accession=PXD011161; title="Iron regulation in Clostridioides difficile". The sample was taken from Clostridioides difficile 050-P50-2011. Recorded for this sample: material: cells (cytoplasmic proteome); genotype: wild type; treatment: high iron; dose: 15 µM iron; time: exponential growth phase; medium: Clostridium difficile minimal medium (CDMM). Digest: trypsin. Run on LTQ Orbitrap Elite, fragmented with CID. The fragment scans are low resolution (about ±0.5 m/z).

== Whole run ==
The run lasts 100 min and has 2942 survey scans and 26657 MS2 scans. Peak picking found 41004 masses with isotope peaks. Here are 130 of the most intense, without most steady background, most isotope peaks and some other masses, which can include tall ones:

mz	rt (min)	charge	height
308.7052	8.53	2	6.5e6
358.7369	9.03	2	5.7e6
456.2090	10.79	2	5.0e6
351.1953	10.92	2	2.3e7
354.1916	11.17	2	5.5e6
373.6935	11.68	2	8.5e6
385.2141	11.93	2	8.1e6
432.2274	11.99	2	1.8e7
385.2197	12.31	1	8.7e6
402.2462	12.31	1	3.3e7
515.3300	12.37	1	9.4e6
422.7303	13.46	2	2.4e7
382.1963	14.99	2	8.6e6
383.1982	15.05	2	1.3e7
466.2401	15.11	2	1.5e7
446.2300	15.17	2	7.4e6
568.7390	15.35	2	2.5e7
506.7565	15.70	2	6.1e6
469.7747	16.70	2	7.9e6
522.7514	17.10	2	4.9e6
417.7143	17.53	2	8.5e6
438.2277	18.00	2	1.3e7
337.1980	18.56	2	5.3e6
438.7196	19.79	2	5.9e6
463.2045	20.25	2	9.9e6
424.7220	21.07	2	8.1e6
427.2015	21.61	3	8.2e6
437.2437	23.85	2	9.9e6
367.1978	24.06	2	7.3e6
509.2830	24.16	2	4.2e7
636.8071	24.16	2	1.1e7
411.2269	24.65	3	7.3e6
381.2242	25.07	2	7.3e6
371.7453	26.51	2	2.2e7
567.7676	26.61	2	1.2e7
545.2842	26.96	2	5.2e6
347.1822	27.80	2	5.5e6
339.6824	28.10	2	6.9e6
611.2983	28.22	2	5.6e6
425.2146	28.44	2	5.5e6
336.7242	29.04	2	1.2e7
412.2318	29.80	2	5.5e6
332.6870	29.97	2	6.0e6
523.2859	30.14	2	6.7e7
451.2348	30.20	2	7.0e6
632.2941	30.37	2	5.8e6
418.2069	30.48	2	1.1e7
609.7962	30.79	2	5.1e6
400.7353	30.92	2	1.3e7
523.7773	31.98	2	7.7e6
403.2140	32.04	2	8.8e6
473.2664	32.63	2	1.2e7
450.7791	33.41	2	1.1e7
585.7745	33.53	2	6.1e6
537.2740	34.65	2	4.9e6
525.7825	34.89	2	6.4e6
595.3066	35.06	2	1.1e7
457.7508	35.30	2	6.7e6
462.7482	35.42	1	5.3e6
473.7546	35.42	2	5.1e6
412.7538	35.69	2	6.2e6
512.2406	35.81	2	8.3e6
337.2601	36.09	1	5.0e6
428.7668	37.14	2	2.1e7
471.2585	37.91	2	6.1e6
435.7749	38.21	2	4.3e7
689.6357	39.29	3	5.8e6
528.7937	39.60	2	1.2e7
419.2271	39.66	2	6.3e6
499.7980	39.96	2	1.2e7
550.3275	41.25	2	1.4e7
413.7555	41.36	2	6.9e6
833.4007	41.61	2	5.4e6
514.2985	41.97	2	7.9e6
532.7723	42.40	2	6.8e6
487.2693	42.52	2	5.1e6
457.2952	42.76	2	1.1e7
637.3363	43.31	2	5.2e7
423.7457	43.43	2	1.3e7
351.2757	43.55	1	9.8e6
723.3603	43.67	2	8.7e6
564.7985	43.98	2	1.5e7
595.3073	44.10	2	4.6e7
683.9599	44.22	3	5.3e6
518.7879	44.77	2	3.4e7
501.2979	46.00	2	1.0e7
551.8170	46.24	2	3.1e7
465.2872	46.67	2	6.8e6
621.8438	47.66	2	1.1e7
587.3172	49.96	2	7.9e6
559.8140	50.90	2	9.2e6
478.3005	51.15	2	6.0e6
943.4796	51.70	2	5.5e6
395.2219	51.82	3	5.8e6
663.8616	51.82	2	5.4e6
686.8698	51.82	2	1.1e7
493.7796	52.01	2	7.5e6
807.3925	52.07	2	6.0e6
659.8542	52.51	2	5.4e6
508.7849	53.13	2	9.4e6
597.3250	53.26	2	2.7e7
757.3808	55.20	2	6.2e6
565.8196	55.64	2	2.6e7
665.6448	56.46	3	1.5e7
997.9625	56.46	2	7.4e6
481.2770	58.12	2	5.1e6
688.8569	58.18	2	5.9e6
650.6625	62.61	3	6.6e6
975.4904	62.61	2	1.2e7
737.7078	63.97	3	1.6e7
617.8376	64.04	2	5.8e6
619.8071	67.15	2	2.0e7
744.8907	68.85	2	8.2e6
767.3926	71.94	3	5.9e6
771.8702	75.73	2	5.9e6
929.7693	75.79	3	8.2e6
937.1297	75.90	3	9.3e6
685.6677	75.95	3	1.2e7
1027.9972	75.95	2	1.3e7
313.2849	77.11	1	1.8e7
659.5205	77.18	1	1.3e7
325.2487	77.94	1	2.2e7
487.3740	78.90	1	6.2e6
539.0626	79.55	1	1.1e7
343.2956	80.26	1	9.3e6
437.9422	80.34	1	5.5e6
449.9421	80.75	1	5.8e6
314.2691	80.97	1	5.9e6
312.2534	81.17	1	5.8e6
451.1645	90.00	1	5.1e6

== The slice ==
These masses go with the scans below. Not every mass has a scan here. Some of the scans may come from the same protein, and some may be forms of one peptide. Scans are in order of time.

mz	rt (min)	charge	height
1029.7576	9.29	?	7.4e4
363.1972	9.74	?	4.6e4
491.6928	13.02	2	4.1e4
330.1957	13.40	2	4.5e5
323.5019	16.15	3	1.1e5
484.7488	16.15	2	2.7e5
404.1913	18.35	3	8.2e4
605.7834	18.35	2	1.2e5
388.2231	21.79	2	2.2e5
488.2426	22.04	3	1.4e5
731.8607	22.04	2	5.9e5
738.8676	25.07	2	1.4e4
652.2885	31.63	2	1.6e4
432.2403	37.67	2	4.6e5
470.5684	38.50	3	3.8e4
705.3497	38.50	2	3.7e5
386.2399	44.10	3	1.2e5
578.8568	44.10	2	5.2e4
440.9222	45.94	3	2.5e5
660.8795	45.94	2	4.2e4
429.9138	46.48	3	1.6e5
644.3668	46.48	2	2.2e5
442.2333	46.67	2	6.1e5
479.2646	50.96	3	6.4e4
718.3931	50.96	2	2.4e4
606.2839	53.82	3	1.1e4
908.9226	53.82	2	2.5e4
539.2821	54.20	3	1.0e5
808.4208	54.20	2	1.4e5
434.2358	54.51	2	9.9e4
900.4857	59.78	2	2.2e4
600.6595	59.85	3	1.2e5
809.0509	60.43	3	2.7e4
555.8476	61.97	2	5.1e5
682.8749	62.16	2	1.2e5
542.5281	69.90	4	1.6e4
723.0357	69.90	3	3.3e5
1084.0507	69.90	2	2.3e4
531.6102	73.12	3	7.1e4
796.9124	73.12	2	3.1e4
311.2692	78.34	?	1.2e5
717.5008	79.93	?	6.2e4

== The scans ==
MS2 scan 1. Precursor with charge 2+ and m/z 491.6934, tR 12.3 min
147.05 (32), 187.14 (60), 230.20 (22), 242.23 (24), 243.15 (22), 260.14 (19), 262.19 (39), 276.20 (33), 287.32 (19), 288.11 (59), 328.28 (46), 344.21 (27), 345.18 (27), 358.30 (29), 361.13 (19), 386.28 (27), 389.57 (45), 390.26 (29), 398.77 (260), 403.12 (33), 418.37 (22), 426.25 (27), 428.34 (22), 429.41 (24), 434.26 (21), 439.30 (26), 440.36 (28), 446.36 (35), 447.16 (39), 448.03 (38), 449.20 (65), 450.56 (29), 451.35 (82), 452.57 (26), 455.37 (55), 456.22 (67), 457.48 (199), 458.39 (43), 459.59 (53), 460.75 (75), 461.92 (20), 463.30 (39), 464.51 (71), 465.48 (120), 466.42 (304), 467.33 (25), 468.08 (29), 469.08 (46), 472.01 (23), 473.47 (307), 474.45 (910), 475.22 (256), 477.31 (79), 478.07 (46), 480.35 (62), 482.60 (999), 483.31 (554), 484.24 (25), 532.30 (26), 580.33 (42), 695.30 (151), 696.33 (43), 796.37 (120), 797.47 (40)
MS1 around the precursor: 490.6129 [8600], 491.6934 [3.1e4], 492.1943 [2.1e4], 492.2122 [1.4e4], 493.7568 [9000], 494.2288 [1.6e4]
Identified fragments:
187.14,b2
260.14,a3
288.11,b3
398.77,y6++
403.12,b4
451.35,y3
482.60,p-H2O++
532.30,b5
580.33,y4
695.30,y5
696.33,y5 M+1
796.37,y6
797.47,y6 M+1
Match: DATDEEM(+15.99)R (95%)
From: ABC transporter ATP-binding protein (BN1095_330176, A0A069AME6)

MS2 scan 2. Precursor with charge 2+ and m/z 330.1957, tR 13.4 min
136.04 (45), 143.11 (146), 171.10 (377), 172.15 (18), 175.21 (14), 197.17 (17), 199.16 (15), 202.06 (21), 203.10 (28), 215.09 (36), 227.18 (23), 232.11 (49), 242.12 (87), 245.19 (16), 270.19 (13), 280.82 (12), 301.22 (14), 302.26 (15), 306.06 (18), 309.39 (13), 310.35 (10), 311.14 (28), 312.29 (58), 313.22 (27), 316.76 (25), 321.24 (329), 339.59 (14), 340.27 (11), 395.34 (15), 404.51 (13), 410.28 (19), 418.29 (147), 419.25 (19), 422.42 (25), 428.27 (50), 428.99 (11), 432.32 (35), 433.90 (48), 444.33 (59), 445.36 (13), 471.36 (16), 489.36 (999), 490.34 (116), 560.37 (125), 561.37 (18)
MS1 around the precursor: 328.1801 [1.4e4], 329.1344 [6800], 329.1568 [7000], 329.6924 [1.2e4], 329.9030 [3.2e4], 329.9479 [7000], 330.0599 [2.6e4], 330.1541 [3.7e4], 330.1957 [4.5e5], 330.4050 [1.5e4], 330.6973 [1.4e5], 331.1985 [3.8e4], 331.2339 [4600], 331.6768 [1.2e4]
Identified fragments:
143.11,a2
171.10,b2
215.09,y2-NH3
232.11,y2
242.12,b3
311.14,b4-H2O
321.24,p-H2O++
418.29,y4
419.25,y4 M+1
428.27,b5
489.36,y5
490.34,y5 M+1
560.37,y6
561.37,y6 M+1
Match: VAASVGR (95%)
From: ABC transporter ATP-binding protein (BN1095_330176, A0A069AME6)

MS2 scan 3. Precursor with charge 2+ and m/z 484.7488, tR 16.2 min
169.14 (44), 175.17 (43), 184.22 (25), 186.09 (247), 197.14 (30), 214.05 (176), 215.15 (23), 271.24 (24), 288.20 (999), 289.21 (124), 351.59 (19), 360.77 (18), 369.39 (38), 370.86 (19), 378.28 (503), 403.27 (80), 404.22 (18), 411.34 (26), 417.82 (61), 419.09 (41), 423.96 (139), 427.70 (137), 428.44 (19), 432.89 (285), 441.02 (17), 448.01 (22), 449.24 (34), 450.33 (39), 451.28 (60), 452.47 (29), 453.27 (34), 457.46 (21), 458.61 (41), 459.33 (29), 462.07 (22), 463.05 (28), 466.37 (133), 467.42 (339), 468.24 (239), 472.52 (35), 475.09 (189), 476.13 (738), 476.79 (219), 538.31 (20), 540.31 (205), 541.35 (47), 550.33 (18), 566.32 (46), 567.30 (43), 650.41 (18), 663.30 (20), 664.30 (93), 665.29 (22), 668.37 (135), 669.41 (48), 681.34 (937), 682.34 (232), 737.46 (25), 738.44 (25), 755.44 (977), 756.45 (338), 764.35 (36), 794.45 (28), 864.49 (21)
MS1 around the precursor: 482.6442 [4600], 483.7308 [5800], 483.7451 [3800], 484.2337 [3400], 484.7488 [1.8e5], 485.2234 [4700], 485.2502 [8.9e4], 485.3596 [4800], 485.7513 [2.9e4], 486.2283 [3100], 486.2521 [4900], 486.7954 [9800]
Identified fragments:
175.17,y1
186.09,a2
197.14,b2-NH3
214.05,b2
271.24,y2-NH3
288.20,y2
378.28,y6++
403.27,y3
404.22,y3 M+1
427.70,y7++
476.13,p-H2O++
538.31,a5
540.31,y4
541.35,y4 M+1
566.32,b5
663.30,b6-H2O
664.30,b6-NH3
665.29,b6-NH3 M+1
668.37,y5
669.41,y5 M+1
681.34,b6
682.34,b6 M+1
737.46,y6-H2O
755.44,y6
756.45,y6 M+1
794.45,b7
Match: NVSQHDLR (99%)
From: ABC transporter ATP-binding protein (BN1095_330176, A0A069AME6)

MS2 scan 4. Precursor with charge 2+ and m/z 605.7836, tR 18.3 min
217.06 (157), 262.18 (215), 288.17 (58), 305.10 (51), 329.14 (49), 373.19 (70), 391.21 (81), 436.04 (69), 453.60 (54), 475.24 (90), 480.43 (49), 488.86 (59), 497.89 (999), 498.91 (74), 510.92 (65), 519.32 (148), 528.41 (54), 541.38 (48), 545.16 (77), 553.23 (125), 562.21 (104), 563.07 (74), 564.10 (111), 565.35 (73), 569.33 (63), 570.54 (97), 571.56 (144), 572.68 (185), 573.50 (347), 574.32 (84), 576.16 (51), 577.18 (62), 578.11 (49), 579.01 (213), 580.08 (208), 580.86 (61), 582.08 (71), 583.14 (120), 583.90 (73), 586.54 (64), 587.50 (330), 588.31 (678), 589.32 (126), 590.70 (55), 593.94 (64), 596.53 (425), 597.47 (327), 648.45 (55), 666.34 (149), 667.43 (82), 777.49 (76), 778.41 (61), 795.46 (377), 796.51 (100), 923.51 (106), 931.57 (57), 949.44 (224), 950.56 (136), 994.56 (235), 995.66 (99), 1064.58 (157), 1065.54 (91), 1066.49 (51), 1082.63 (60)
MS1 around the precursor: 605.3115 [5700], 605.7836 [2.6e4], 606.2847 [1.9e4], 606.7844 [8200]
Identified fragments:
217.06,b2
262.18,y2
288.17,b3
373.19,y3-H2O
391.21,y3
475.24,b8++
497.89,y8++
519.32,y4
545.16,b5
562.21,y9++
596.53,p-H2O++
648.45,y5-H2O
666.34,y5
667.43,y5 M+1
777.49,y6-H2O
795.46,y6
796.51,y6 M+1
923.51,y7
931.57,b8-H2O
949.44,b8
950.56,b8 M+1
994.56,y8
995.66,y8 M+1
1064.58,b9
1065.54,b9 M+1
Match: SEAQEFKEDK (99%)
From: ABC transporter ATP-binding protein (BN1095_330176, A0A069AME6)

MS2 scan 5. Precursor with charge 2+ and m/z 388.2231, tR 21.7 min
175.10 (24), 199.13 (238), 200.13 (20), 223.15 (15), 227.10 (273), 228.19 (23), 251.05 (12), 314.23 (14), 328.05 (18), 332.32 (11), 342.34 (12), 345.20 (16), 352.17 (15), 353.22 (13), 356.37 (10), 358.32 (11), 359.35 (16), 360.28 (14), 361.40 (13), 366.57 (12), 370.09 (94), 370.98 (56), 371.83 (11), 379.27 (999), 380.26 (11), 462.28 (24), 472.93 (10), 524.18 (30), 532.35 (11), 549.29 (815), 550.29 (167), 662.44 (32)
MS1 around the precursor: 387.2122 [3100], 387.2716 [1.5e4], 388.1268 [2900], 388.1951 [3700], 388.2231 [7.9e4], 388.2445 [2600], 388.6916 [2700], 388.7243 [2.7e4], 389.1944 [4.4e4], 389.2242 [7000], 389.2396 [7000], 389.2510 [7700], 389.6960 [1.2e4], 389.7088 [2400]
Identified fragments:
199.13,a2
227.10,b2
379.27,p-H2O++
462.28,y4
549.29,y5
550.29,y5 M+1
662.44,y6
Match: LLSAM(+15.99)PK (95%)
From: ABC transporter ATP-binding protein (BN1095_330176, A0A069AME6)

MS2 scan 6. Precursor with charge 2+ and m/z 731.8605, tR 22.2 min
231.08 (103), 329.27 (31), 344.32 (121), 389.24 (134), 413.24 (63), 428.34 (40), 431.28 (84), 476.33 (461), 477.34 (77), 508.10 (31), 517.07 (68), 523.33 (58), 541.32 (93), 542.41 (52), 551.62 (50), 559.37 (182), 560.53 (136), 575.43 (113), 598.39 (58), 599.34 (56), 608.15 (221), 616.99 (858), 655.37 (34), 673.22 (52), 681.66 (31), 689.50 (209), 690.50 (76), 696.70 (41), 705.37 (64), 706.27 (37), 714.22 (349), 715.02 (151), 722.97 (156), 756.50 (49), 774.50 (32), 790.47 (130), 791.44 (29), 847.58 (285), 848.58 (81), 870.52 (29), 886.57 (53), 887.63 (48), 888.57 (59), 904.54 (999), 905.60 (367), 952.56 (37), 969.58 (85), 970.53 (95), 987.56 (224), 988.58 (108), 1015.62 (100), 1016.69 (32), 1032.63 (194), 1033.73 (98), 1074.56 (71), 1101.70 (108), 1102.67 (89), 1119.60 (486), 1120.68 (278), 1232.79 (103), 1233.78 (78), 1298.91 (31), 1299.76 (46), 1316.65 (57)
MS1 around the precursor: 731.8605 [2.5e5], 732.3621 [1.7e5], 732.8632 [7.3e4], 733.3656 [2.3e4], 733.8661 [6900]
Identified fragments:
231.08,b2
344.32,b3
389.24,y4
413.24,b4-H2O
431.28,b4
476.33,y5
477.34,y5 M+1
517.07,y11++
541.32,b5-H2O
559.37,b5
575.43,y6
598.39,b6-H2O
616.99,y13++
655.37,b7-H2O
681.66,y14++
689.50,y7
690.50,y7 M+1
722.97,p-H2O++
756.50,b8-H2O
774.50,b8
790.47,y8
791.44,y8 M+1
847.58,y9
848.58,y9 M+1
870.52,b9-H2O
886.57,y10-H2O
888.57,b9
904.54,y10
905.60,y10 M+1
969.58,b10-H2O
970.53,b10-NH3
987.56,b10
988.58,b10 M+1
1015.62,y11-NH3
1016.69,y11-NH3 M+1
1032.63,y11
1033.73,y11 M+1
1074.56,b11
1101.70,y12-H2O
1102.67,y12-H2O M+1
1119.60,y12
1120.68,y12 M+1
1232.79,y13
1233.78,y13 M+1
1299.76,b14-NH3
1316.65,b14
Match: TEISQGGTNVSGGQK (99%)
From: ABC transporter ATP-binding protein (BN1095_330176, A0A069AME6)

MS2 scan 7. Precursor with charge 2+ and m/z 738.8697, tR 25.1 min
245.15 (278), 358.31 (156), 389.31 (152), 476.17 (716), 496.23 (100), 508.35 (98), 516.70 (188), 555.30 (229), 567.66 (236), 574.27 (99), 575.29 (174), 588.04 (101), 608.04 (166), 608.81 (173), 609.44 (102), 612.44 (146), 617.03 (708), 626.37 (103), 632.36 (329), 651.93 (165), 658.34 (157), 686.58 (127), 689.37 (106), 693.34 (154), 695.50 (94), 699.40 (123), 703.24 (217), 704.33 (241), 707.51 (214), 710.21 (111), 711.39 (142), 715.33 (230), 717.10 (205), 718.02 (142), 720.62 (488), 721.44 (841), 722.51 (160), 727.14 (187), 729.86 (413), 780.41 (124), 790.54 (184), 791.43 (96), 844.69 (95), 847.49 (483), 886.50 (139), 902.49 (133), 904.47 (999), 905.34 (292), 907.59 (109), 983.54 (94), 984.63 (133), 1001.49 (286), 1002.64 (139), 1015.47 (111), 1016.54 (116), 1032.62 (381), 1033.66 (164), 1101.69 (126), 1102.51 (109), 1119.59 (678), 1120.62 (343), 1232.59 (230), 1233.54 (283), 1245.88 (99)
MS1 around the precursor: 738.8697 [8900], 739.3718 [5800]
Compared with scan 6, the neutral mass is about 14.02 Da heavier. Recurring here: scan 6's y7, y8, y9, y10, y11, y12, y13 and y13++. Moved by the same mass: that scan's b2 to 245.15, b3 to 358.31, b9 to 902.49, b10 to 1001.49.
Identified fragments:
245.15,b2
358.31,b3
389.31,y4
476.17,y5
555.30,b5-H2O
575.29,y6
617.03,y13++
689.37,y7
729.86,p-H2O++
790.54,y8
791.43,y8 M+1
847.49,y9
886.50,y10-H2O
902.49,b9
904.47,y10
905.34,y10 M+1
983.54,b10-H2O
1001.49,b10
1002.64,b10 M+1
1015.47,y11-NH3
1032.62,y11
1033.66,y11 M+1
1119.59,y12
1120.62,y12 M+1
1232.59,y13
Match: TE(+14.02)ISQGGTNVSGGQK (90%)
From: ABC transporter ATP-binding protein (BN1095_330176, A0A069AME6)

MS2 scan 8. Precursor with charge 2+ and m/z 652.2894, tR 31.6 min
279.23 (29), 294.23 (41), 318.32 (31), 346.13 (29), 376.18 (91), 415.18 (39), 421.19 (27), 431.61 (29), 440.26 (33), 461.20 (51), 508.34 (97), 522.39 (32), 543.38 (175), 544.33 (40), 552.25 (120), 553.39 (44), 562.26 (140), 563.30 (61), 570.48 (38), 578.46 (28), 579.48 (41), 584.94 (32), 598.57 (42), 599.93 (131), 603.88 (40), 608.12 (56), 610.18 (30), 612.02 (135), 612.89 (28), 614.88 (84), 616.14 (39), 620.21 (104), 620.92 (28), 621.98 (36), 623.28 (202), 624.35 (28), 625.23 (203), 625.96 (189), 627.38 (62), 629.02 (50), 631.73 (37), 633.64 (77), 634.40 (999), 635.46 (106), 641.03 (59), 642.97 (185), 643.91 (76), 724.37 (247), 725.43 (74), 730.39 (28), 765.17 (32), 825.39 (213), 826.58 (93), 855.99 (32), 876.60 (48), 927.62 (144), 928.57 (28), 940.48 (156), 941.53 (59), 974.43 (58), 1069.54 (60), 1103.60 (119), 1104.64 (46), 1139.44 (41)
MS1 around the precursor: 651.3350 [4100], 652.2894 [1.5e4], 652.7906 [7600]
Identified fragments:
294.23,y2
346.13,b3-H2O
461.20,b4-H2O
508.34,y4
543.38,y9-H2O++
552.25,y9++ or a5
562.26,b5-H2O
563.30,b5-H2O M+1
623.28,y5
624.35,y5 M+1
724.37,y6
725.43,y6 M+1
825.39,y7
826.58,y7 M+1
940.48,y8
941.53,y8 M+1
1103.60,y9
1104.64,y9 M+1
1139.44,b10-H2O
Match: EAYDTTDTIM(+15.99)K (99%)
From: ABC transporter permease (SAMEA1402399_00953, A0AB74QAG0)

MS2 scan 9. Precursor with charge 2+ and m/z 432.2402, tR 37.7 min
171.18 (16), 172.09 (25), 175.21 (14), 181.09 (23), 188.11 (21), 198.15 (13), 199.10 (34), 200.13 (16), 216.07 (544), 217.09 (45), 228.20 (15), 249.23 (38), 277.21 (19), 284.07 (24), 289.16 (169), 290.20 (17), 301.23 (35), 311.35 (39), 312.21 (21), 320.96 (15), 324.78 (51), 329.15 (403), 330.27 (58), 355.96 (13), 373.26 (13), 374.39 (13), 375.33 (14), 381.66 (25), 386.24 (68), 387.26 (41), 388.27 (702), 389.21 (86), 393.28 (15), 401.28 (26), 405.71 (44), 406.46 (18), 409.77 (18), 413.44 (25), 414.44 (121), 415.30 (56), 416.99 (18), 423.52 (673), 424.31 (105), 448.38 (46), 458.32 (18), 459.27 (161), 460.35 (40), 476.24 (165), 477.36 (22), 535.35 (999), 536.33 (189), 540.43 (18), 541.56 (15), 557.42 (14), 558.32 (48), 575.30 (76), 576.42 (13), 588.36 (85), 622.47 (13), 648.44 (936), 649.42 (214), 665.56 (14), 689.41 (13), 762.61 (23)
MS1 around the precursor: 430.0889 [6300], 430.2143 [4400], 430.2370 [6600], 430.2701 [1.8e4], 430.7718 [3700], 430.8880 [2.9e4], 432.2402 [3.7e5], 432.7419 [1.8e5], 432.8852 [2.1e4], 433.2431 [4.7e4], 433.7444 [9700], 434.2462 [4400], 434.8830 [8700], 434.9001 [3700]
Identified fragments:
188.11,a2
199.10,b2-NH3
216.07,b2
289.16,y2
301.23,a3
324.78,y5++
329.15,b3
381.66,y6++
388.27,y3
389.21,y3 M+1
423.52,p-H2O++
459.27,b4-NH3
460.35,b4-NH3 M+1
476.24,b4
477.36,b4 M+1
535.35,y4
536.33,y4 M+1
558.32,b5-NH3
575.30,b5
576.42,b5 M+1
648.44,y5
649.42,y5 M+1
Match: TNLFVNR (99%)
From: ABC transporter ATP-binding protein (BN1095_330176, A0A069AME6)

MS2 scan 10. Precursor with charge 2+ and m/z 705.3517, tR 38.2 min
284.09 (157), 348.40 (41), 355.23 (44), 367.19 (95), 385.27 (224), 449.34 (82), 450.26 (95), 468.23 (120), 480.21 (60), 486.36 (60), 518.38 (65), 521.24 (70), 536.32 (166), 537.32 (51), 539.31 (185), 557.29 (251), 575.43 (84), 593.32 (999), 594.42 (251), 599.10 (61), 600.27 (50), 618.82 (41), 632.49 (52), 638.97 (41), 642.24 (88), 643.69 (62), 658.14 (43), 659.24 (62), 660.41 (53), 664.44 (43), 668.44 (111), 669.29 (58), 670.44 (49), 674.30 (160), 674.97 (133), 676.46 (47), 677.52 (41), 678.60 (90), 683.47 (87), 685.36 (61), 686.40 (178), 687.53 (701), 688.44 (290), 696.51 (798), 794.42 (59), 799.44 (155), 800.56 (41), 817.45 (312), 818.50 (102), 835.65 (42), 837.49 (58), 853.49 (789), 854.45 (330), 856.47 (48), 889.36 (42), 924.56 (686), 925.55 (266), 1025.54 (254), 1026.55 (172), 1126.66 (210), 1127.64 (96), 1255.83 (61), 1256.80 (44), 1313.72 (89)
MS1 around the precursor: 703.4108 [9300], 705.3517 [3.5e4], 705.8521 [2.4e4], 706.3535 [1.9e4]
Identified fragments:
284.09,b3
348.40,y4
367.19,b4-H2O
385.27,b4
449.34,y5
468.23,b5-H2O
486.36,b5
518.38,y6-H2O
536.32,y6
537.32,y6 M+1
539.31,b6-H2O
557.29,b6
593.32,y7
594.42,y7 M+1
676.46,a7
686.40,b7-H2O
696.51,p-H2O++
799.44,b8-H2O
800.56,b8-H2O M+1
817.45,b8
818.50,b8 M+1
853.49,y9
854.45,y9 M+1
856.47,b9-H2O
924.56,y10
925.55,y10 M+1
1025.54,y11
1026.55,y11 M+1
1126.66,y12
1127.64,y12 M+1
Match: PGETTAFIGSTGSGK (99%)
From: ABC transporter ATP-binding protein (BN1095_330176, A0A069AME6)

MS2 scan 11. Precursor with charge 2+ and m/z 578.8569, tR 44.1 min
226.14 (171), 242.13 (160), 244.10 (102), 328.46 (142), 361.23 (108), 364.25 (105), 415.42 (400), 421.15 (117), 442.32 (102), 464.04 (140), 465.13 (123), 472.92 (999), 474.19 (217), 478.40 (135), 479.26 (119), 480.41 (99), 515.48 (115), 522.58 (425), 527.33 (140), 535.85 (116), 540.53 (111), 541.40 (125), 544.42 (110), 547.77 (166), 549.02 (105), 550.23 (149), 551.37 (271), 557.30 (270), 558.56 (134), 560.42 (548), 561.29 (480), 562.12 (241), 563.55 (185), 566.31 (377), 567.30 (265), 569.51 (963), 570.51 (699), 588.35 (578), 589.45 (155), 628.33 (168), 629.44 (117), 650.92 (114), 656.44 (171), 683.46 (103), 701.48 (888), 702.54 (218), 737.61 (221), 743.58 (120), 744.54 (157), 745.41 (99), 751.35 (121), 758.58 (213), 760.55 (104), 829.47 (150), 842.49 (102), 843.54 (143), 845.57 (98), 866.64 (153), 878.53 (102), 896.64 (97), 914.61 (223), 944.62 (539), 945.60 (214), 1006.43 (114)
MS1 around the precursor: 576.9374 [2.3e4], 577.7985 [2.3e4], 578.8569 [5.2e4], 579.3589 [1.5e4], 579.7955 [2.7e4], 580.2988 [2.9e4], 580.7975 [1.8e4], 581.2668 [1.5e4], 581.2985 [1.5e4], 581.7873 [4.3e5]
Identified fragments:
361.23,y3
415.42,y7++
472.92,y8++
522.58,y9++
551.37,b5-H2O
588.35,y5
589.45,y5 M+1
683.46,b6
701.48,y6
702.54,y6 M+1
829.47,y7
878.53,b8-NH3
944.62,y8
945.60,y8 M+1
Match: LVDKLNLVSR (99%)
From: ABC transporter ATP-binding protein (BN1095_330176, A0A069AME6)

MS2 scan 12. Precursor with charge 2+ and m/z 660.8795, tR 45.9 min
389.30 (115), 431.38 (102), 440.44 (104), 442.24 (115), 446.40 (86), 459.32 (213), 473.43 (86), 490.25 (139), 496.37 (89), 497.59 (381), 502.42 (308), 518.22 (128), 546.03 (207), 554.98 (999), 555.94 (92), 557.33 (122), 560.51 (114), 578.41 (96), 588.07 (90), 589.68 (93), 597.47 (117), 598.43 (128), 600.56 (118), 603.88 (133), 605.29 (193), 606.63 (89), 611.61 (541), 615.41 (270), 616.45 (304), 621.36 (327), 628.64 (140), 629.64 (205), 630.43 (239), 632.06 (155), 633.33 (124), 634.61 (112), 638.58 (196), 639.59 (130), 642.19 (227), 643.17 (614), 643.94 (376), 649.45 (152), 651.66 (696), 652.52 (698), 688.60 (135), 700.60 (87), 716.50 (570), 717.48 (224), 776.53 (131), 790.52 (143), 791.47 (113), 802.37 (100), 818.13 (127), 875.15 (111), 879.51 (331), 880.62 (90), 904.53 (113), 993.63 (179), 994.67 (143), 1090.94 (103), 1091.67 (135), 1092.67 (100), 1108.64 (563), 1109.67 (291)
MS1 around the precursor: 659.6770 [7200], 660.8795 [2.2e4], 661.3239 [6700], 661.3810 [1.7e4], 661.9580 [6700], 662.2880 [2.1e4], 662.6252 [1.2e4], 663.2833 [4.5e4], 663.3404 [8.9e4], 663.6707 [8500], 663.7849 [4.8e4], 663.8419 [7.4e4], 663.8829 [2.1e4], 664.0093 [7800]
Identified fragments:
389.30,y3
440.44,y7++
442.24,b4
497.59,y8++
502.42,y4
554.98,y9++
598.43,y5-NH3
605.29,b5
611.61,y10++
615.41,y5
651.66,p-H2O++
716.50,y6
717.48,y6 M+1
879.51,y7
880.62,y7 M+1
993.63,y8
994.67,y8 M+1
1108.64,y9
1109.67,y9 M+1
Match: VLDNYTLLNKK (99%)
From: ABC transporter ATP-binding protein (BN1095_330176, A0A069AME6)

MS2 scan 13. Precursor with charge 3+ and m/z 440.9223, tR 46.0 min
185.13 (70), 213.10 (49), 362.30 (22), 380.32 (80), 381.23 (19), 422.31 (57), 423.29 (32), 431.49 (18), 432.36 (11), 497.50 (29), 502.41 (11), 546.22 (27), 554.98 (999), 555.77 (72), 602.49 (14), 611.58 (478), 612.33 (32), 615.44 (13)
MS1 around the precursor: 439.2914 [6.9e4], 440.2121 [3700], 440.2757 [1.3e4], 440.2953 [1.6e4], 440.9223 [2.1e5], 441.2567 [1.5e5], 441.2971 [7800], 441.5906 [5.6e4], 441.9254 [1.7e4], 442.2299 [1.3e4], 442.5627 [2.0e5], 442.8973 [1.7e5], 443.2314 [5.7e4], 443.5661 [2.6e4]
Same neutral mass as scan 12, in a different charge state and at about the same time. The peaks in common include that scan's y5, y8++, y9++ and y10++.
Identified fragments:
185.13,a2
213.10,b2
497.50,y8++
554.98,y9++
611.58,y10++
615.44,y5
Match: VLDNYTLLNKK (99%)
From: ABC transporter ATP-binding protein (BN1095_330176, A0A069AME6)

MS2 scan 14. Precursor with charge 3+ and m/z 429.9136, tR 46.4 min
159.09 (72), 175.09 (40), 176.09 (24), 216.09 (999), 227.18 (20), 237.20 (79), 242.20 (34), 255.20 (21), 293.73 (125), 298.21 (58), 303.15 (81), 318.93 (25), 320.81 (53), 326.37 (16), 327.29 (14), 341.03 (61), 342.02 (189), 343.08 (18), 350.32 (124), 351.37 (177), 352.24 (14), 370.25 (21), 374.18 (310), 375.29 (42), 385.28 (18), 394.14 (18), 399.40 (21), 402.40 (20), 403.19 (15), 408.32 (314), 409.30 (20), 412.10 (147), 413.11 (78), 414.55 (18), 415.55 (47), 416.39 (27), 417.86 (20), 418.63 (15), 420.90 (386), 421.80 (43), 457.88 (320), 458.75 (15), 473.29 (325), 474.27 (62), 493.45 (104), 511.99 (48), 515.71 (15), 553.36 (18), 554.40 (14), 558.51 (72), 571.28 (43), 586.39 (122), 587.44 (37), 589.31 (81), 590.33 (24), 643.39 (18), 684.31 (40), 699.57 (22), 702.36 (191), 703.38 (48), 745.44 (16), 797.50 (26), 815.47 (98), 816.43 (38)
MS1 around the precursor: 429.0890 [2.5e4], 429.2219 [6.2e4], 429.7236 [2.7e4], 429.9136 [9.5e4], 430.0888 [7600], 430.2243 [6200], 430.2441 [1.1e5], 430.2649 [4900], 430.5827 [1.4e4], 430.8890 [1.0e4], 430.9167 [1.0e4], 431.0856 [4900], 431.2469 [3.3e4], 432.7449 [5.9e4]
Identified fragments:
175.09,y1
237.20,y4++
293.73,y5++
303.15,y2
350.32,y6++
374.18,y3
375.29,y3 M+1
408.32,b8++
457.88,b9++
473.29,y4
474.27,y4 M+1
493.45,b10++
558.51,y10++
571.28,b6-H2O
586.39,y5
587.44,y5 M+1
589.31,b6
590.33,b6 M+1
684.31,b7-H2O
699.57,y6
702.36,b7
703.38,b7 M+1
815.47,b8
816.43,b8 M+1
Match: TAESTVLIVAQR (98%)
From: ABC transporter ATP-binding protein (BN1095_330176, A0A069AME6)

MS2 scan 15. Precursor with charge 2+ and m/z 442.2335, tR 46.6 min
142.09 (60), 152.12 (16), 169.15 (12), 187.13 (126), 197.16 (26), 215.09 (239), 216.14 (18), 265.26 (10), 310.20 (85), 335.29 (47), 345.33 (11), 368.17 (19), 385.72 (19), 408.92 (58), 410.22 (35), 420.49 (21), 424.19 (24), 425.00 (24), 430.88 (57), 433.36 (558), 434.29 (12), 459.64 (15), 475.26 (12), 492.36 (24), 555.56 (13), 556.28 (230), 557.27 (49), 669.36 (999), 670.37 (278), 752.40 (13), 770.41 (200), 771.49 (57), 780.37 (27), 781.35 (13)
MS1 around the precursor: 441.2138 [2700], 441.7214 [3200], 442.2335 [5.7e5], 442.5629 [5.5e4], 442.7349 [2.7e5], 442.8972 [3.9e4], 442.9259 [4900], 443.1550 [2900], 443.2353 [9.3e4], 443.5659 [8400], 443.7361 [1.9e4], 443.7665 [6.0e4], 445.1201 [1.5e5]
Identified fragments:
187.13,a2
197.16,b2-H2O
215.09,b2
310.20,b3-H2O
335.29,y5++
433.36,p-H2O++
556.28,y4
557.27,y4 M+1
669.36,y5
670.37,y5 M+1
752.40,y6-H2O
770.41,y6
771.49,y6 M+1
Match: ITLFM(+15.99)DK (99%)
From: ABC transporter ATP-binding protein (BN1095_330176, A0A069AME6)

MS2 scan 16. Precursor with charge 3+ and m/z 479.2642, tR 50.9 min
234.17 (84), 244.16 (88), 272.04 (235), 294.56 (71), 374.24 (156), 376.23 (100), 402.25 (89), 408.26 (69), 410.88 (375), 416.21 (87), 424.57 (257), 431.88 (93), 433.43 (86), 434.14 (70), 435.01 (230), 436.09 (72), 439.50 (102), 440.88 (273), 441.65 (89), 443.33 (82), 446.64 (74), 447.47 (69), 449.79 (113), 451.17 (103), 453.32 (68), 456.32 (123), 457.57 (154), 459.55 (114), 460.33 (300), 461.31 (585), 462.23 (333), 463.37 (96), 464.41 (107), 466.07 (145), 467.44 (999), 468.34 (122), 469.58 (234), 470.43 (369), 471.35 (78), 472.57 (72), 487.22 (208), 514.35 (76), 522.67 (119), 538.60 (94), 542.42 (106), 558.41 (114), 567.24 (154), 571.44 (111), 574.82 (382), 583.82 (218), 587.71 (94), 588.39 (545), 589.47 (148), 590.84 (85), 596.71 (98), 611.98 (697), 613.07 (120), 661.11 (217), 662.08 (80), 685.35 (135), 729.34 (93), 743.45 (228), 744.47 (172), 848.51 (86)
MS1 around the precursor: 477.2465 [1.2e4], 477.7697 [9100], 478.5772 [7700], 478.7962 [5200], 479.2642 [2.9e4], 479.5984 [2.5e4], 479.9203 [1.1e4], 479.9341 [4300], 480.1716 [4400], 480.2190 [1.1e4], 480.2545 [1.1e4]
Identified fragments:
294.56,y5++
374.24,y3
376.23,y6++
433.43,y7++
456.32,b4
487.22,y4
571.44,b5 or y5-NH3
588.39,y5
589.47,y5 M+1
661.11,y11++
685.35,b6
848.51,b7
Match: DKVLDNYTLLNK (99%)
From: ABC transporter ATP-binding protein (BN1095_330176, A0A069AME6)

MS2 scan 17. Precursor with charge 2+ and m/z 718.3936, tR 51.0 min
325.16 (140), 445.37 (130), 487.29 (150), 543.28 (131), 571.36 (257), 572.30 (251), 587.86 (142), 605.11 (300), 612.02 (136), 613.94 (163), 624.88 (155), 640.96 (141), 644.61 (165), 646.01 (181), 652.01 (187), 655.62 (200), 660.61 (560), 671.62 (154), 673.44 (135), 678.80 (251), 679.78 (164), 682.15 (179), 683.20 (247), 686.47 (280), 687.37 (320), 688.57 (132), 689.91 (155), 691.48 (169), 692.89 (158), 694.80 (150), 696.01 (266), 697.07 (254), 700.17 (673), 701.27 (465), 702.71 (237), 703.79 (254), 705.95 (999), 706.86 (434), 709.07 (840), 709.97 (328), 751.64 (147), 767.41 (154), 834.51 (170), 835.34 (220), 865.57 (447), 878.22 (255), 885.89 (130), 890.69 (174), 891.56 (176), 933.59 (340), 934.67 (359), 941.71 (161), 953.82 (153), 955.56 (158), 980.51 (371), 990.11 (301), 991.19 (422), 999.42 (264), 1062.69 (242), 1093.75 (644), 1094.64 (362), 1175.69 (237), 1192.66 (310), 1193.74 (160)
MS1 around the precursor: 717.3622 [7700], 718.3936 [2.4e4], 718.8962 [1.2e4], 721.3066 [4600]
Identified fragments:
325.16,b3-H2O
487.29,y4
543.28,a5
571.36,b5
865.57,y7
980.51,y8
1062.69,b9
1093.75,y9
1094.64,y9 M+1
1175.69,b10
1192.66,y10
1193.74,y10 M+1
Match: DKVLDNYTLLNK (99%)
From: ABC transporter ATP-binding protein (BN1095_330176, A0A069AME6)

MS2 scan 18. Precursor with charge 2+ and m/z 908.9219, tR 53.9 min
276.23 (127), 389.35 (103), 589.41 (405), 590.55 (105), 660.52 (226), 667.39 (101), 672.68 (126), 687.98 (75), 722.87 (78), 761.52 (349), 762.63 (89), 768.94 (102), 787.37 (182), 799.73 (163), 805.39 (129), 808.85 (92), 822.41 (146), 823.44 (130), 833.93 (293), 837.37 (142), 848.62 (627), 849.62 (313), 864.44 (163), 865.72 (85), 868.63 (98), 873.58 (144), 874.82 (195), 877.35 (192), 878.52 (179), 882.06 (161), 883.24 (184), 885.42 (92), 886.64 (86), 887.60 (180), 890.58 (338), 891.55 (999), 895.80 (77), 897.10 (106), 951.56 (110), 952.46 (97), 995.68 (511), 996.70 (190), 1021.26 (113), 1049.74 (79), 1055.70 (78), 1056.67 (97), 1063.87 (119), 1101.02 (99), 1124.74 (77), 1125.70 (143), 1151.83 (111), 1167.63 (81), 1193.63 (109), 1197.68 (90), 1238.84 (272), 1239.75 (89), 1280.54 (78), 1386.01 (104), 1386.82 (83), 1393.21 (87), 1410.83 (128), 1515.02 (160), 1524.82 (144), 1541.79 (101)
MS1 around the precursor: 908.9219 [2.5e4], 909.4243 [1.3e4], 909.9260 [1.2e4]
Identified fragments:
276.23,y2
389.35,y3
589.41,y5
590.55,y5 M+1
660.52,y6
761.52,y7
762.63,y7 M+1
805.39,b7-NH3
822.41,b7
848.62,y8
849.62,y8 M+1
865.72,y15++
951.56,b8-H2O
995.68,y9
996.70,y9 M+1
1124.74,y10
1238.84,y11
1239.75,y11 M+1
1524.82,b14-NH3
1541.79,b14
Match: SNTEM(+15.99)NEFSTASLITR (99%)
From: ABC transporter ATP-binding protein (BN1095_330176, A0A069AME6)

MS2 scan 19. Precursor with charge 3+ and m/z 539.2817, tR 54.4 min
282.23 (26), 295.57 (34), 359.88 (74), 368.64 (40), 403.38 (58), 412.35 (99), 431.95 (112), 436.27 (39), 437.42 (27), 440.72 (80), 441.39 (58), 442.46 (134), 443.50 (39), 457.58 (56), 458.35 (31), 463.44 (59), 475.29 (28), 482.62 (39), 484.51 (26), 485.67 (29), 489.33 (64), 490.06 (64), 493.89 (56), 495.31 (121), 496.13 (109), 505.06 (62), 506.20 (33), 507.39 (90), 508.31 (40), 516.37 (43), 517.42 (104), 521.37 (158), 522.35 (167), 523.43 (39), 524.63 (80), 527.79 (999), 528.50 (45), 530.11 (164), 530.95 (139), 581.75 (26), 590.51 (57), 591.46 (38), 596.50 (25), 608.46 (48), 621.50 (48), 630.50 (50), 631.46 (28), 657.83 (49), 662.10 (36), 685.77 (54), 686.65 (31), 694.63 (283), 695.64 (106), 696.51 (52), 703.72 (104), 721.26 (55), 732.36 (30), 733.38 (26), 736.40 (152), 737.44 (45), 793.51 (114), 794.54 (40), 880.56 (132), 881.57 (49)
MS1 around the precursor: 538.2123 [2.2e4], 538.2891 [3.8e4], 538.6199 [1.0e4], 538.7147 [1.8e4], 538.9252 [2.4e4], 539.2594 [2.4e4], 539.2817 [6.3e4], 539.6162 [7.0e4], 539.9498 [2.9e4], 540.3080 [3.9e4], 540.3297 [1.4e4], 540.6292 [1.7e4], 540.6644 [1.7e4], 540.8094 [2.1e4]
Identified fragments:
412.35,b8++
431.95,b9-H2O++ or y8-H2O++
436.27,b4
440.72,y8++ or b9++
507.39,b5
508.31,b5 M+1
522.35,y4
523.43,y4 M+1
608.46,b6
621.50,y5
694.63,y13-H2O++
703.72,y13++
736.40,y6 or b7
793.51,y7
794.54,y7 M+1
880.56,y8 or b9
Match: LPPQATQSGDVDIFK (99%)
From: ABC transporter ATP-binding protein (BN1095_330176, A0A069AME6)

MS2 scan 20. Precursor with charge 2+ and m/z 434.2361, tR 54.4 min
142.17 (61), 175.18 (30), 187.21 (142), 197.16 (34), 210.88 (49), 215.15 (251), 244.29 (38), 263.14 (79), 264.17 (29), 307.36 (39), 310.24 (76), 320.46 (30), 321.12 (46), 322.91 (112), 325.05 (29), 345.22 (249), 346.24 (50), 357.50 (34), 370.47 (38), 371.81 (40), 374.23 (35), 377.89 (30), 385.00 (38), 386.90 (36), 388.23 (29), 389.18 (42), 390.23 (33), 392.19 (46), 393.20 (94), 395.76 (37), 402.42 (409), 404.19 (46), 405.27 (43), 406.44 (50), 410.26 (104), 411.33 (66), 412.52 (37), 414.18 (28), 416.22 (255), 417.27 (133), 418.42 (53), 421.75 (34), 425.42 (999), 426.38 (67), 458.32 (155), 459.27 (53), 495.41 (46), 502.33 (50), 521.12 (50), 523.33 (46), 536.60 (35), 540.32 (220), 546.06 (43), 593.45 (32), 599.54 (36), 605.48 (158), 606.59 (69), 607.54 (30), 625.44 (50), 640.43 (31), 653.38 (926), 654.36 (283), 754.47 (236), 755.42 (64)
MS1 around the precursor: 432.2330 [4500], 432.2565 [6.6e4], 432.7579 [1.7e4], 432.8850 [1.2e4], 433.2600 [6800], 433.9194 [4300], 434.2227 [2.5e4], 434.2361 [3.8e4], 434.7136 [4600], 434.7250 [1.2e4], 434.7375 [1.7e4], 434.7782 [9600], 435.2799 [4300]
Compared with scan 15, the neutral mass is about 15.99 Da lighter. The peaks in common include scan 15's b2. Shifted by that mass: that scan's y4 to 540.32, y5 to 653.38, y6 to 754.47.
Identified fragments:
187.21,a2
197.16,b2-H2O
215.15,b2
310.24,b3-H2O
393.20,y3
425.42,p-H2O++
540.32,y4
653.38,y5
654.36,y5 M+1
754.47,y6
755.42,y6 M+1
Match: ITLFMDK (98%)
From: ABC transporter ATP-binding protein (BN1095_330176, A0A069AME6)

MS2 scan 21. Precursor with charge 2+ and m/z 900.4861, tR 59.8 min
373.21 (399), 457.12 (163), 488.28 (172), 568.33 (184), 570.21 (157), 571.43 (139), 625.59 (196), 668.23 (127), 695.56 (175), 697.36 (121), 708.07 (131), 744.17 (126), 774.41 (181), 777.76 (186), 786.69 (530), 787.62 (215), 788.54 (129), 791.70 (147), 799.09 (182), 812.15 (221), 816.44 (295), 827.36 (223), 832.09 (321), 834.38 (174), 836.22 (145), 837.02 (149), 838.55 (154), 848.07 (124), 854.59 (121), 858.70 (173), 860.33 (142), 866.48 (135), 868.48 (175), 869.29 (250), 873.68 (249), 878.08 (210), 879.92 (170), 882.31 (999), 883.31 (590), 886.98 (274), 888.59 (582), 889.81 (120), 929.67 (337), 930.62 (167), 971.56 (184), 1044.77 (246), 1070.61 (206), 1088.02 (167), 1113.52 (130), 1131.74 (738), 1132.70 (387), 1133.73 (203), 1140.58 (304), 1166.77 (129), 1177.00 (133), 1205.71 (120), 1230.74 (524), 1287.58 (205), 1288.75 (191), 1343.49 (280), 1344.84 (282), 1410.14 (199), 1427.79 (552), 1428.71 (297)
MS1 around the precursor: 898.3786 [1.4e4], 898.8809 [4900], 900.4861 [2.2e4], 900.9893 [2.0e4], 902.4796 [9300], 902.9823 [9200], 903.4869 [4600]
Identified fragments:
373.21,y3
457.12,b4
488.28,y4
570.21,b5
786.69,y14++
816.44,y7
929.67,y8
930.62,y8 M+1
1044.77,y9
1131.74,y10
1132.70,y10 M+1
1166.77,b11-H2O
1230.74,y11
1427.79,b13
1428.71,b13 M+1
Match: IDEVLVSDISIKDPEK (99%)
From: ABC transporter ATP-binding protein (BN1095_330176, A0A069AME6)

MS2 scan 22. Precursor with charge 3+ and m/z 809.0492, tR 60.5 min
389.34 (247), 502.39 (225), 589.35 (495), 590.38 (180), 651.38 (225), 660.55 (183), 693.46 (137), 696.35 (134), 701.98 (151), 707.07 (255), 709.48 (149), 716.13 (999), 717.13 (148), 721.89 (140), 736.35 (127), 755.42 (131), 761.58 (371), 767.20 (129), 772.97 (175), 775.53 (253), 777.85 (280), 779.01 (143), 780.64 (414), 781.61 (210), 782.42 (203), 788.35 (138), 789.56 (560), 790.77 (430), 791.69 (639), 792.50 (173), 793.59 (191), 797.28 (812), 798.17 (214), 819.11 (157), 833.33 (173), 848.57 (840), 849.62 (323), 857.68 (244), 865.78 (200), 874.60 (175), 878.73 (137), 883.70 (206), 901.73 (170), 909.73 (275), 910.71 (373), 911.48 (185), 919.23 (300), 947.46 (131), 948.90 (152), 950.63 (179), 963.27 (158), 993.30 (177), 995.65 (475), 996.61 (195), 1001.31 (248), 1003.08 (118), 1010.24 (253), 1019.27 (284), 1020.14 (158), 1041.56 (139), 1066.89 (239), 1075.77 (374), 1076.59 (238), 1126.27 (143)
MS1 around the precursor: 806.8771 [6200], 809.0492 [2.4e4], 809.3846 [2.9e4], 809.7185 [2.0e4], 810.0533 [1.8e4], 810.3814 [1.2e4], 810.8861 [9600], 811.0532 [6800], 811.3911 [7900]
Compared with scan 18, this peptide measures about 608.30 Da heavier. Shared peaks include scan 18's y3, y5, y6, y7, y8, y9 and y15++.
Identified fragments:
389.34,y3
502.39,y4
589.35,y5
590.38,y5 M+1
651.38,b11++
660.55,y6
693.46,y12++
696.35,b6
716.13,b12++
761.58,y7
780.64,b13-H2O++
789.56,b13++
848.57,y8
849.62,y8 M+1
865.78,y15++
874.60,b15-H2O++
883.70,b15++
919.23,b16++
995.65,y9
996.61,y9 M+1
1019.27,b18++
1075.77,b19++
1126.27,b20++
Match: KVM(+15.99)SFSNTEM(+15.99)NEFSTASLITR (99%)
From: ABC transporter ATP-binding protein (BN1095_330176, A0A069AME6)

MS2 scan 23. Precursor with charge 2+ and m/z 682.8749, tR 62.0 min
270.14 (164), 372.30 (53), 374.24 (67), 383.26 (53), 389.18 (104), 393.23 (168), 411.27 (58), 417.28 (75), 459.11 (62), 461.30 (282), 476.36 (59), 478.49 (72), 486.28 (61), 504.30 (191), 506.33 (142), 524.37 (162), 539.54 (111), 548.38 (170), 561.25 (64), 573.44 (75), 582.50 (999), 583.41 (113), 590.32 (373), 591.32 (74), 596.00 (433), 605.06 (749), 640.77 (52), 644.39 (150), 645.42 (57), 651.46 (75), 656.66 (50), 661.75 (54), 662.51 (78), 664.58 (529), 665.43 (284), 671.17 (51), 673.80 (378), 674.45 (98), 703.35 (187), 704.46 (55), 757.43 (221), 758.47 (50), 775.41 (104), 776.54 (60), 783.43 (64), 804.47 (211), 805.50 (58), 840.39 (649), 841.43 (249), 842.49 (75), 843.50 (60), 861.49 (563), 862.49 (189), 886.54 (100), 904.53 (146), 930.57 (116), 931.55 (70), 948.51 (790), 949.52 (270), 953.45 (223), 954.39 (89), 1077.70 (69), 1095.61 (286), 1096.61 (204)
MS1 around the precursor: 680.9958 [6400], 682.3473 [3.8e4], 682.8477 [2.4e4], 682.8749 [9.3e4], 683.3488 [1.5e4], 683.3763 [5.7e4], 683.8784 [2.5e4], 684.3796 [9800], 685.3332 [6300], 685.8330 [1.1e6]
Identified fragments:
270.14,b3
374.24,y3
389.18,a4
417.28,b4
461.30,y4
476.36,a5
486.28,b5-H2O
504.30,b5
548.38,y10++
561.25,b6
590.32,y5
591.32,y5 M+1
596.00,y11-H2O++
605.06,y11++
644.39,b7-H2O
645.42,b7-H2O M+1
662.51,b7
673.80,p-H2O++
703.35,y6
704.46,y6 M+1
757.43,b8-H2O
775.41,b8
776.54,b8 M+1
804.47,y7
805.50,y7 M+1
861.49,y8
862.49,y8 M+1
886.54,b9-H2O
904.53,b9
930.57,y9-H2O
948.51,y9
949.52,y9 M+1
1095.61,y10
1096.61,y10 M+1
Match: GVLFSGTIESNLK (99%)
From: ABC transporter ATP-binding protein (BN1095_330176, A0A069AME6)

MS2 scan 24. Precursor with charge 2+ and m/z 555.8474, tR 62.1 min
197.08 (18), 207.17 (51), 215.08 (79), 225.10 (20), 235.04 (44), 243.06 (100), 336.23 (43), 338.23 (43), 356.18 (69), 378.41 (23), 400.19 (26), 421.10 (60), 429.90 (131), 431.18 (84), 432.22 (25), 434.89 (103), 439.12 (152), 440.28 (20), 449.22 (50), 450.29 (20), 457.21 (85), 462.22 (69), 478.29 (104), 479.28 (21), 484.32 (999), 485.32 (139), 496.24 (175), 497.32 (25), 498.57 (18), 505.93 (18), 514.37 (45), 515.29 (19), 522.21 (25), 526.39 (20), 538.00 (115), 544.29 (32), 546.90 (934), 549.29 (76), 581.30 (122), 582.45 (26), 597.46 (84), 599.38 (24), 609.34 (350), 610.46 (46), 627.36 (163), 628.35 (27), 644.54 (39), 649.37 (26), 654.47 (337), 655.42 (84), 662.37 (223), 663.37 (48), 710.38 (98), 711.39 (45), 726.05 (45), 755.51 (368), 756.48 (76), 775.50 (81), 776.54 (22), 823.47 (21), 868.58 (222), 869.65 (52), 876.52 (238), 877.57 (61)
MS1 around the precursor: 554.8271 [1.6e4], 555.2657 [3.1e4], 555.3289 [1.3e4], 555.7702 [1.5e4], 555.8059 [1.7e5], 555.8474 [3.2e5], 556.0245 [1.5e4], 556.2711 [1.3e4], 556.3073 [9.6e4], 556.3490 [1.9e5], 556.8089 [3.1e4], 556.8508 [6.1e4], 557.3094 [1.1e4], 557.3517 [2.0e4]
Identified fragments:
215.08,a2
225.10,b2-H2O
243.06,b2
338.23,b3-H2O
356.18,b3
434.89,y8++
439.12,b4-H2O
457.21,b4
484.32,y4
485.32,y4 M+1
496.24,b5-H2O
497.32,b5-H2O M+1
514.37,b5
515.29,b5 M+1
546.90,p-H2O++
597.46,y5
599.38,a6
609.34,b6-H2O
610.46,b6-H2O M+1
627.36,b6
628.35,b6 M+1
654.47,y6
655.42,y6 M+1
755.51,y7
756.48,y7 M+1
823.47,b8
868.58,y8
869.65,y8 M+1
Match: EIITGIPVIR (99%)
From: ABC transporter ATP-binding protein (BN1095_330176, A0A069AME6)

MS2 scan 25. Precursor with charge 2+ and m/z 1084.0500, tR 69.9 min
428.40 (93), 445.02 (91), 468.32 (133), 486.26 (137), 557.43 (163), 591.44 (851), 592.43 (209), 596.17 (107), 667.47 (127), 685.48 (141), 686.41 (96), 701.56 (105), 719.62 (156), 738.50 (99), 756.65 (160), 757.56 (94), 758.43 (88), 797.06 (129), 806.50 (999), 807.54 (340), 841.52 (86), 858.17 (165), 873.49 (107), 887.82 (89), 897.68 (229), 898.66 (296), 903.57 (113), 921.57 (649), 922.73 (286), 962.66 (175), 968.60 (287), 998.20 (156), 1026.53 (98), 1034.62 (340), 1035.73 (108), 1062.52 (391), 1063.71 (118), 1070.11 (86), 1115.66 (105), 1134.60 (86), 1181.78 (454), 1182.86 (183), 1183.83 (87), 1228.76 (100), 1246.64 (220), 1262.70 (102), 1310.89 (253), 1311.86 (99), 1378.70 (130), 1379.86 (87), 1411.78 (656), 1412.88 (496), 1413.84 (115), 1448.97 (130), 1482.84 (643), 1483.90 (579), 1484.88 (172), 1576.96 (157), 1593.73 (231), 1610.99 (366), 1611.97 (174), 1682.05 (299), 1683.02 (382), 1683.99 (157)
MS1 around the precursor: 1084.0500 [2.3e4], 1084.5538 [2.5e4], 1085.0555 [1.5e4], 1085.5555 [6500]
Identified fragments:
468.32,b5-H2O
486.26,b5
557.43,b6
591.44,y5
592.43,y5 M+1
667.47,b7-H2O
685.48,b7
701.56,y6-H2O
719.62,y6
738.50,b8-H2O
806.50,y7
807.54,y7 M+1
841.52,y15++
903.57,y8-H2O
921.57,y8
922.73,y8 M+1
962.66,y17++
968.60,b10-H2O
998.20,y18++
1034.62,y9
1035.73,y9 M+1
1115.66,b11-H2O
1181.78,y10
1182.86,y10 M+1
1228.76,b12-H2O
1246.64,b12
1310.89,y11
1311.86,y11 M+1
1411.78,y12
1412.88,y12 M+1
1482.84,y13
1483.90,y13 M+1
1576.96,b15
1610.99,y14
1611.97,y14 M+1
1682.05,y15
1683.02,y15 M+1
Match: TAAEIAQATEFIDSKPEAFK (99%)
From: ABC transporter ATP-binding protein (BN1095_330176, A0A069AME6)

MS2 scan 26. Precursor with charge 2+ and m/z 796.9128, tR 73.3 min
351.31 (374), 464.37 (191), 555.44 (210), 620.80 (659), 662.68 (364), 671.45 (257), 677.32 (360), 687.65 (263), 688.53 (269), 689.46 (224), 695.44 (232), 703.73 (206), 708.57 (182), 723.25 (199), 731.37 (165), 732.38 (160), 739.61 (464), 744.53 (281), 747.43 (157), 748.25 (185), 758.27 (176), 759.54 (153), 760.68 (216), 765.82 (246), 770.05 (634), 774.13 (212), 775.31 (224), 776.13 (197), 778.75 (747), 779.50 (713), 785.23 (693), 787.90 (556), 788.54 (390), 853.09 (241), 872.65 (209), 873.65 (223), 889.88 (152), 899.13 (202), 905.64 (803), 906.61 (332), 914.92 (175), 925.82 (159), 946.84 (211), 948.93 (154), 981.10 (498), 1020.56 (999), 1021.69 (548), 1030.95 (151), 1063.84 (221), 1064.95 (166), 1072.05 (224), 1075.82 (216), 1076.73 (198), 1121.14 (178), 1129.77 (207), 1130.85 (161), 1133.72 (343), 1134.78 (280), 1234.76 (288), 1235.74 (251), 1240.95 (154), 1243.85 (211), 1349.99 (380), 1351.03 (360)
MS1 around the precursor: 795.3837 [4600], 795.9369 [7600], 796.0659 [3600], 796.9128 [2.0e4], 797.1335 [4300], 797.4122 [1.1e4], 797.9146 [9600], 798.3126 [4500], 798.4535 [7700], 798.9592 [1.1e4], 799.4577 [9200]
Identified fragments:
351.31,y3
464.37,y4
555.44,b5-H2O
671.45,b6-NH3
677.32,y6
688.53,b6
739.61,y13++
787.90,p-H2O++
905.64,y8
906.61,y8 M+1
1020.56,y9
1021.69,y9 M+1
1129.77,b10
1130.85,b10 M+1
1133.72,y10
1134.78,y10 M+1
1234.76,y11
1235.74,y11 M+1
1349.99,y12
1351.03,y12 M+1
Match: DKDTIDDLNVIFGK (99%)
From: ABC transporter ATP-binding protein (BN1095_330176, A0A069AME6)

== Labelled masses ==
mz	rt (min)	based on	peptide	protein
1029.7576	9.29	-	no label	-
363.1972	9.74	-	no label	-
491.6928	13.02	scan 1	DATDEEM(+15.99)R	ABC transporter ATP-binding protein (A0A069AME6)
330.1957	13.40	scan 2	VAASVGR	ABC transporter ATP-binding protein (A0A069AME6)
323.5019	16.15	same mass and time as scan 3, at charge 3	NVSQHDLR	ABC transporter ATP-binding protein (A0A069AME6)
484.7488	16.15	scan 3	NVSQHDLR	ABC transporter ATP-binding protein (A0A069AME6)
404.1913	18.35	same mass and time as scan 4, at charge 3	SEAQEFKEDK	ABC transporter ATP-binding protein (A0A069AME6)
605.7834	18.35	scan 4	SEAQEFKEDK	ABC transporter ATP-binding protein (A0A069AME6)
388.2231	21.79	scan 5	LLSAM(+15.99)PK	ABC transporter ATP-binding protein (A0A069AME6)
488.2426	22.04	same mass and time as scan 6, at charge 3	TEISQGGTNVSGGQK	ABC transporter ATP-binding protein (A0A069AME6)
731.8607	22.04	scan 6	TEISQGGTNVSGGQK	ABC transporter ATP-binding protein (A0A069AME6)
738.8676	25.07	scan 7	TE(+14.02)ISQGGTNVSGGQK	ABC transporter ATP-binding protein (A0A069AME6)
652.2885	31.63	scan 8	EAYDTTDTIM(+15.99)K	ABC transporter permease (A0AB74QAG0)
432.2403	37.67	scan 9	TNLFVNR	ABC transporter ATP-binding protein (A0A069AME6)
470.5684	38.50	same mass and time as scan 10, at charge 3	PGETTAFIGSTGSGK	ABC transporter ATP-binding protein (A0A069AME6)
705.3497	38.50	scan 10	PGETTAFIGSTGSGK	ABC transporter ATP-binding protein (A0A069AME6)
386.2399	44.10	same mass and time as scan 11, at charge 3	LVDKLNLVSR	ABC transporter ATP-binding protein (A0A069AME6)
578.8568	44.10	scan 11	LVDKLNLVSR	ABC transporter ATP-binding protein (A0A069AME6)
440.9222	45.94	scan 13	VLDNYTLLNKK	ABC transporter ATP-binding protein (A0A069AME6)
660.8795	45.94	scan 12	VLDNYTLLNKK	ABC transporter ATP-binding protein (A0A069AME6)
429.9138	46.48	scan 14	TAESTVLIVAQR	ABC transporter ATP-binding protein (A0A069AME6)
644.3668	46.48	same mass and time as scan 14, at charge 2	TAESTVLIVAQR	ABC transporter ATP-binding protein (A0A069AME6)
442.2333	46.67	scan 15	ITLFM(+15.99)DK	ABC transporter ATP-binding protein (A0A069AME6)
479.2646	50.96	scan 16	DKVLDNYTLLNK	ABC transporter ATP-binding protein (A0A069AME6)
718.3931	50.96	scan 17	DKVLDNYTLLNK	ABC transporter ATP-binding protein (A0A069AME6)
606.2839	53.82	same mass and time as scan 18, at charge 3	SNTEM(+15.99)NEFSTASLITR	ABC transporter ATP-binding protein (A0A069AME6)
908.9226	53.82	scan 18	SNTEM(+15.99)NEFSTASLITR	ABC transporter ATP-binding protein (A0A069AME6)
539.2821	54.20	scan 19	LPPQATQSGDVDIFK	ABC transporter ATP-binding protein (A0A069AME6)
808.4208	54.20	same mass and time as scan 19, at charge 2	LPPQATQSGDVDIFK	ABC transporter ATP-binding protein (A0A069AME6)
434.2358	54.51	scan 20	ITLFMDK	ABC transporter ATP-binding protein (A0A069AME6)
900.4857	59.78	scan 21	IDEVLVSDISIKDPEK	ABC transporter ATP-binding protein (A0A069AME6)
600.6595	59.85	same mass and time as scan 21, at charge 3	IDEVLVSDISIKDPEK	ABC transporter ATP-binding protein (A0A069AME6)
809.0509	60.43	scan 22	KVM(+15.99)SFSNTEM(+15.99)NEFSTASLITR	ABC transporter ATP-binding protein (A0A069AME6)
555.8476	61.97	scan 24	EIITGIPVIR	ABC transporter ATP-binding protein (A0A069AME6)
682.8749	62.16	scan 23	GVLFSGTIESNLK	ABC transporter ATP-binding protein (A0A069AME6)
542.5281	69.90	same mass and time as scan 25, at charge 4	TAAEIAQATEFIDSKPEAFK	ABC transporter ATP-binding protein (A0A069AME6)
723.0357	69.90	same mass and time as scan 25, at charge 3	TAAEIAQATEFIDSKPEAFK	ABC transporter ATP-binding protein (A0A069AME6)
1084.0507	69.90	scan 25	TAAEIAQATEFIDSKPEAFK	ABC transporter ATP-binding protein (A0A069AME6)
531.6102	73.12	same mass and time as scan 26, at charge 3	DKDTIDDLNVIFGK	ABC transporter ATP-binding protein (A0A069AME6)
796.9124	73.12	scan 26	DKDTIDDLNVIFGK	ABC transporter ATP-binding protein (A0A069AME6)
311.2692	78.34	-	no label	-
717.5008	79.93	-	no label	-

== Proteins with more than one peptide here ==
- Scans 1, 2, 3, 4, 5, 6, 7, 9, 10, 11, 12, 13, 14, 15, 16, 17, 18, 19, 20, 21, 22, 23, 24, 25 and 26: 21 peptides of ABC transporter ATP-binding protein (BN1095_330176, A0A069AME6). These scans cover residues 65-71, 75-87, 111-124, 150-171, 248-254, 263-283, 355-374, 396-402, 474-499, 529-543, 570-577, 587-599, 604-646 and 687-698 of its 748 residues.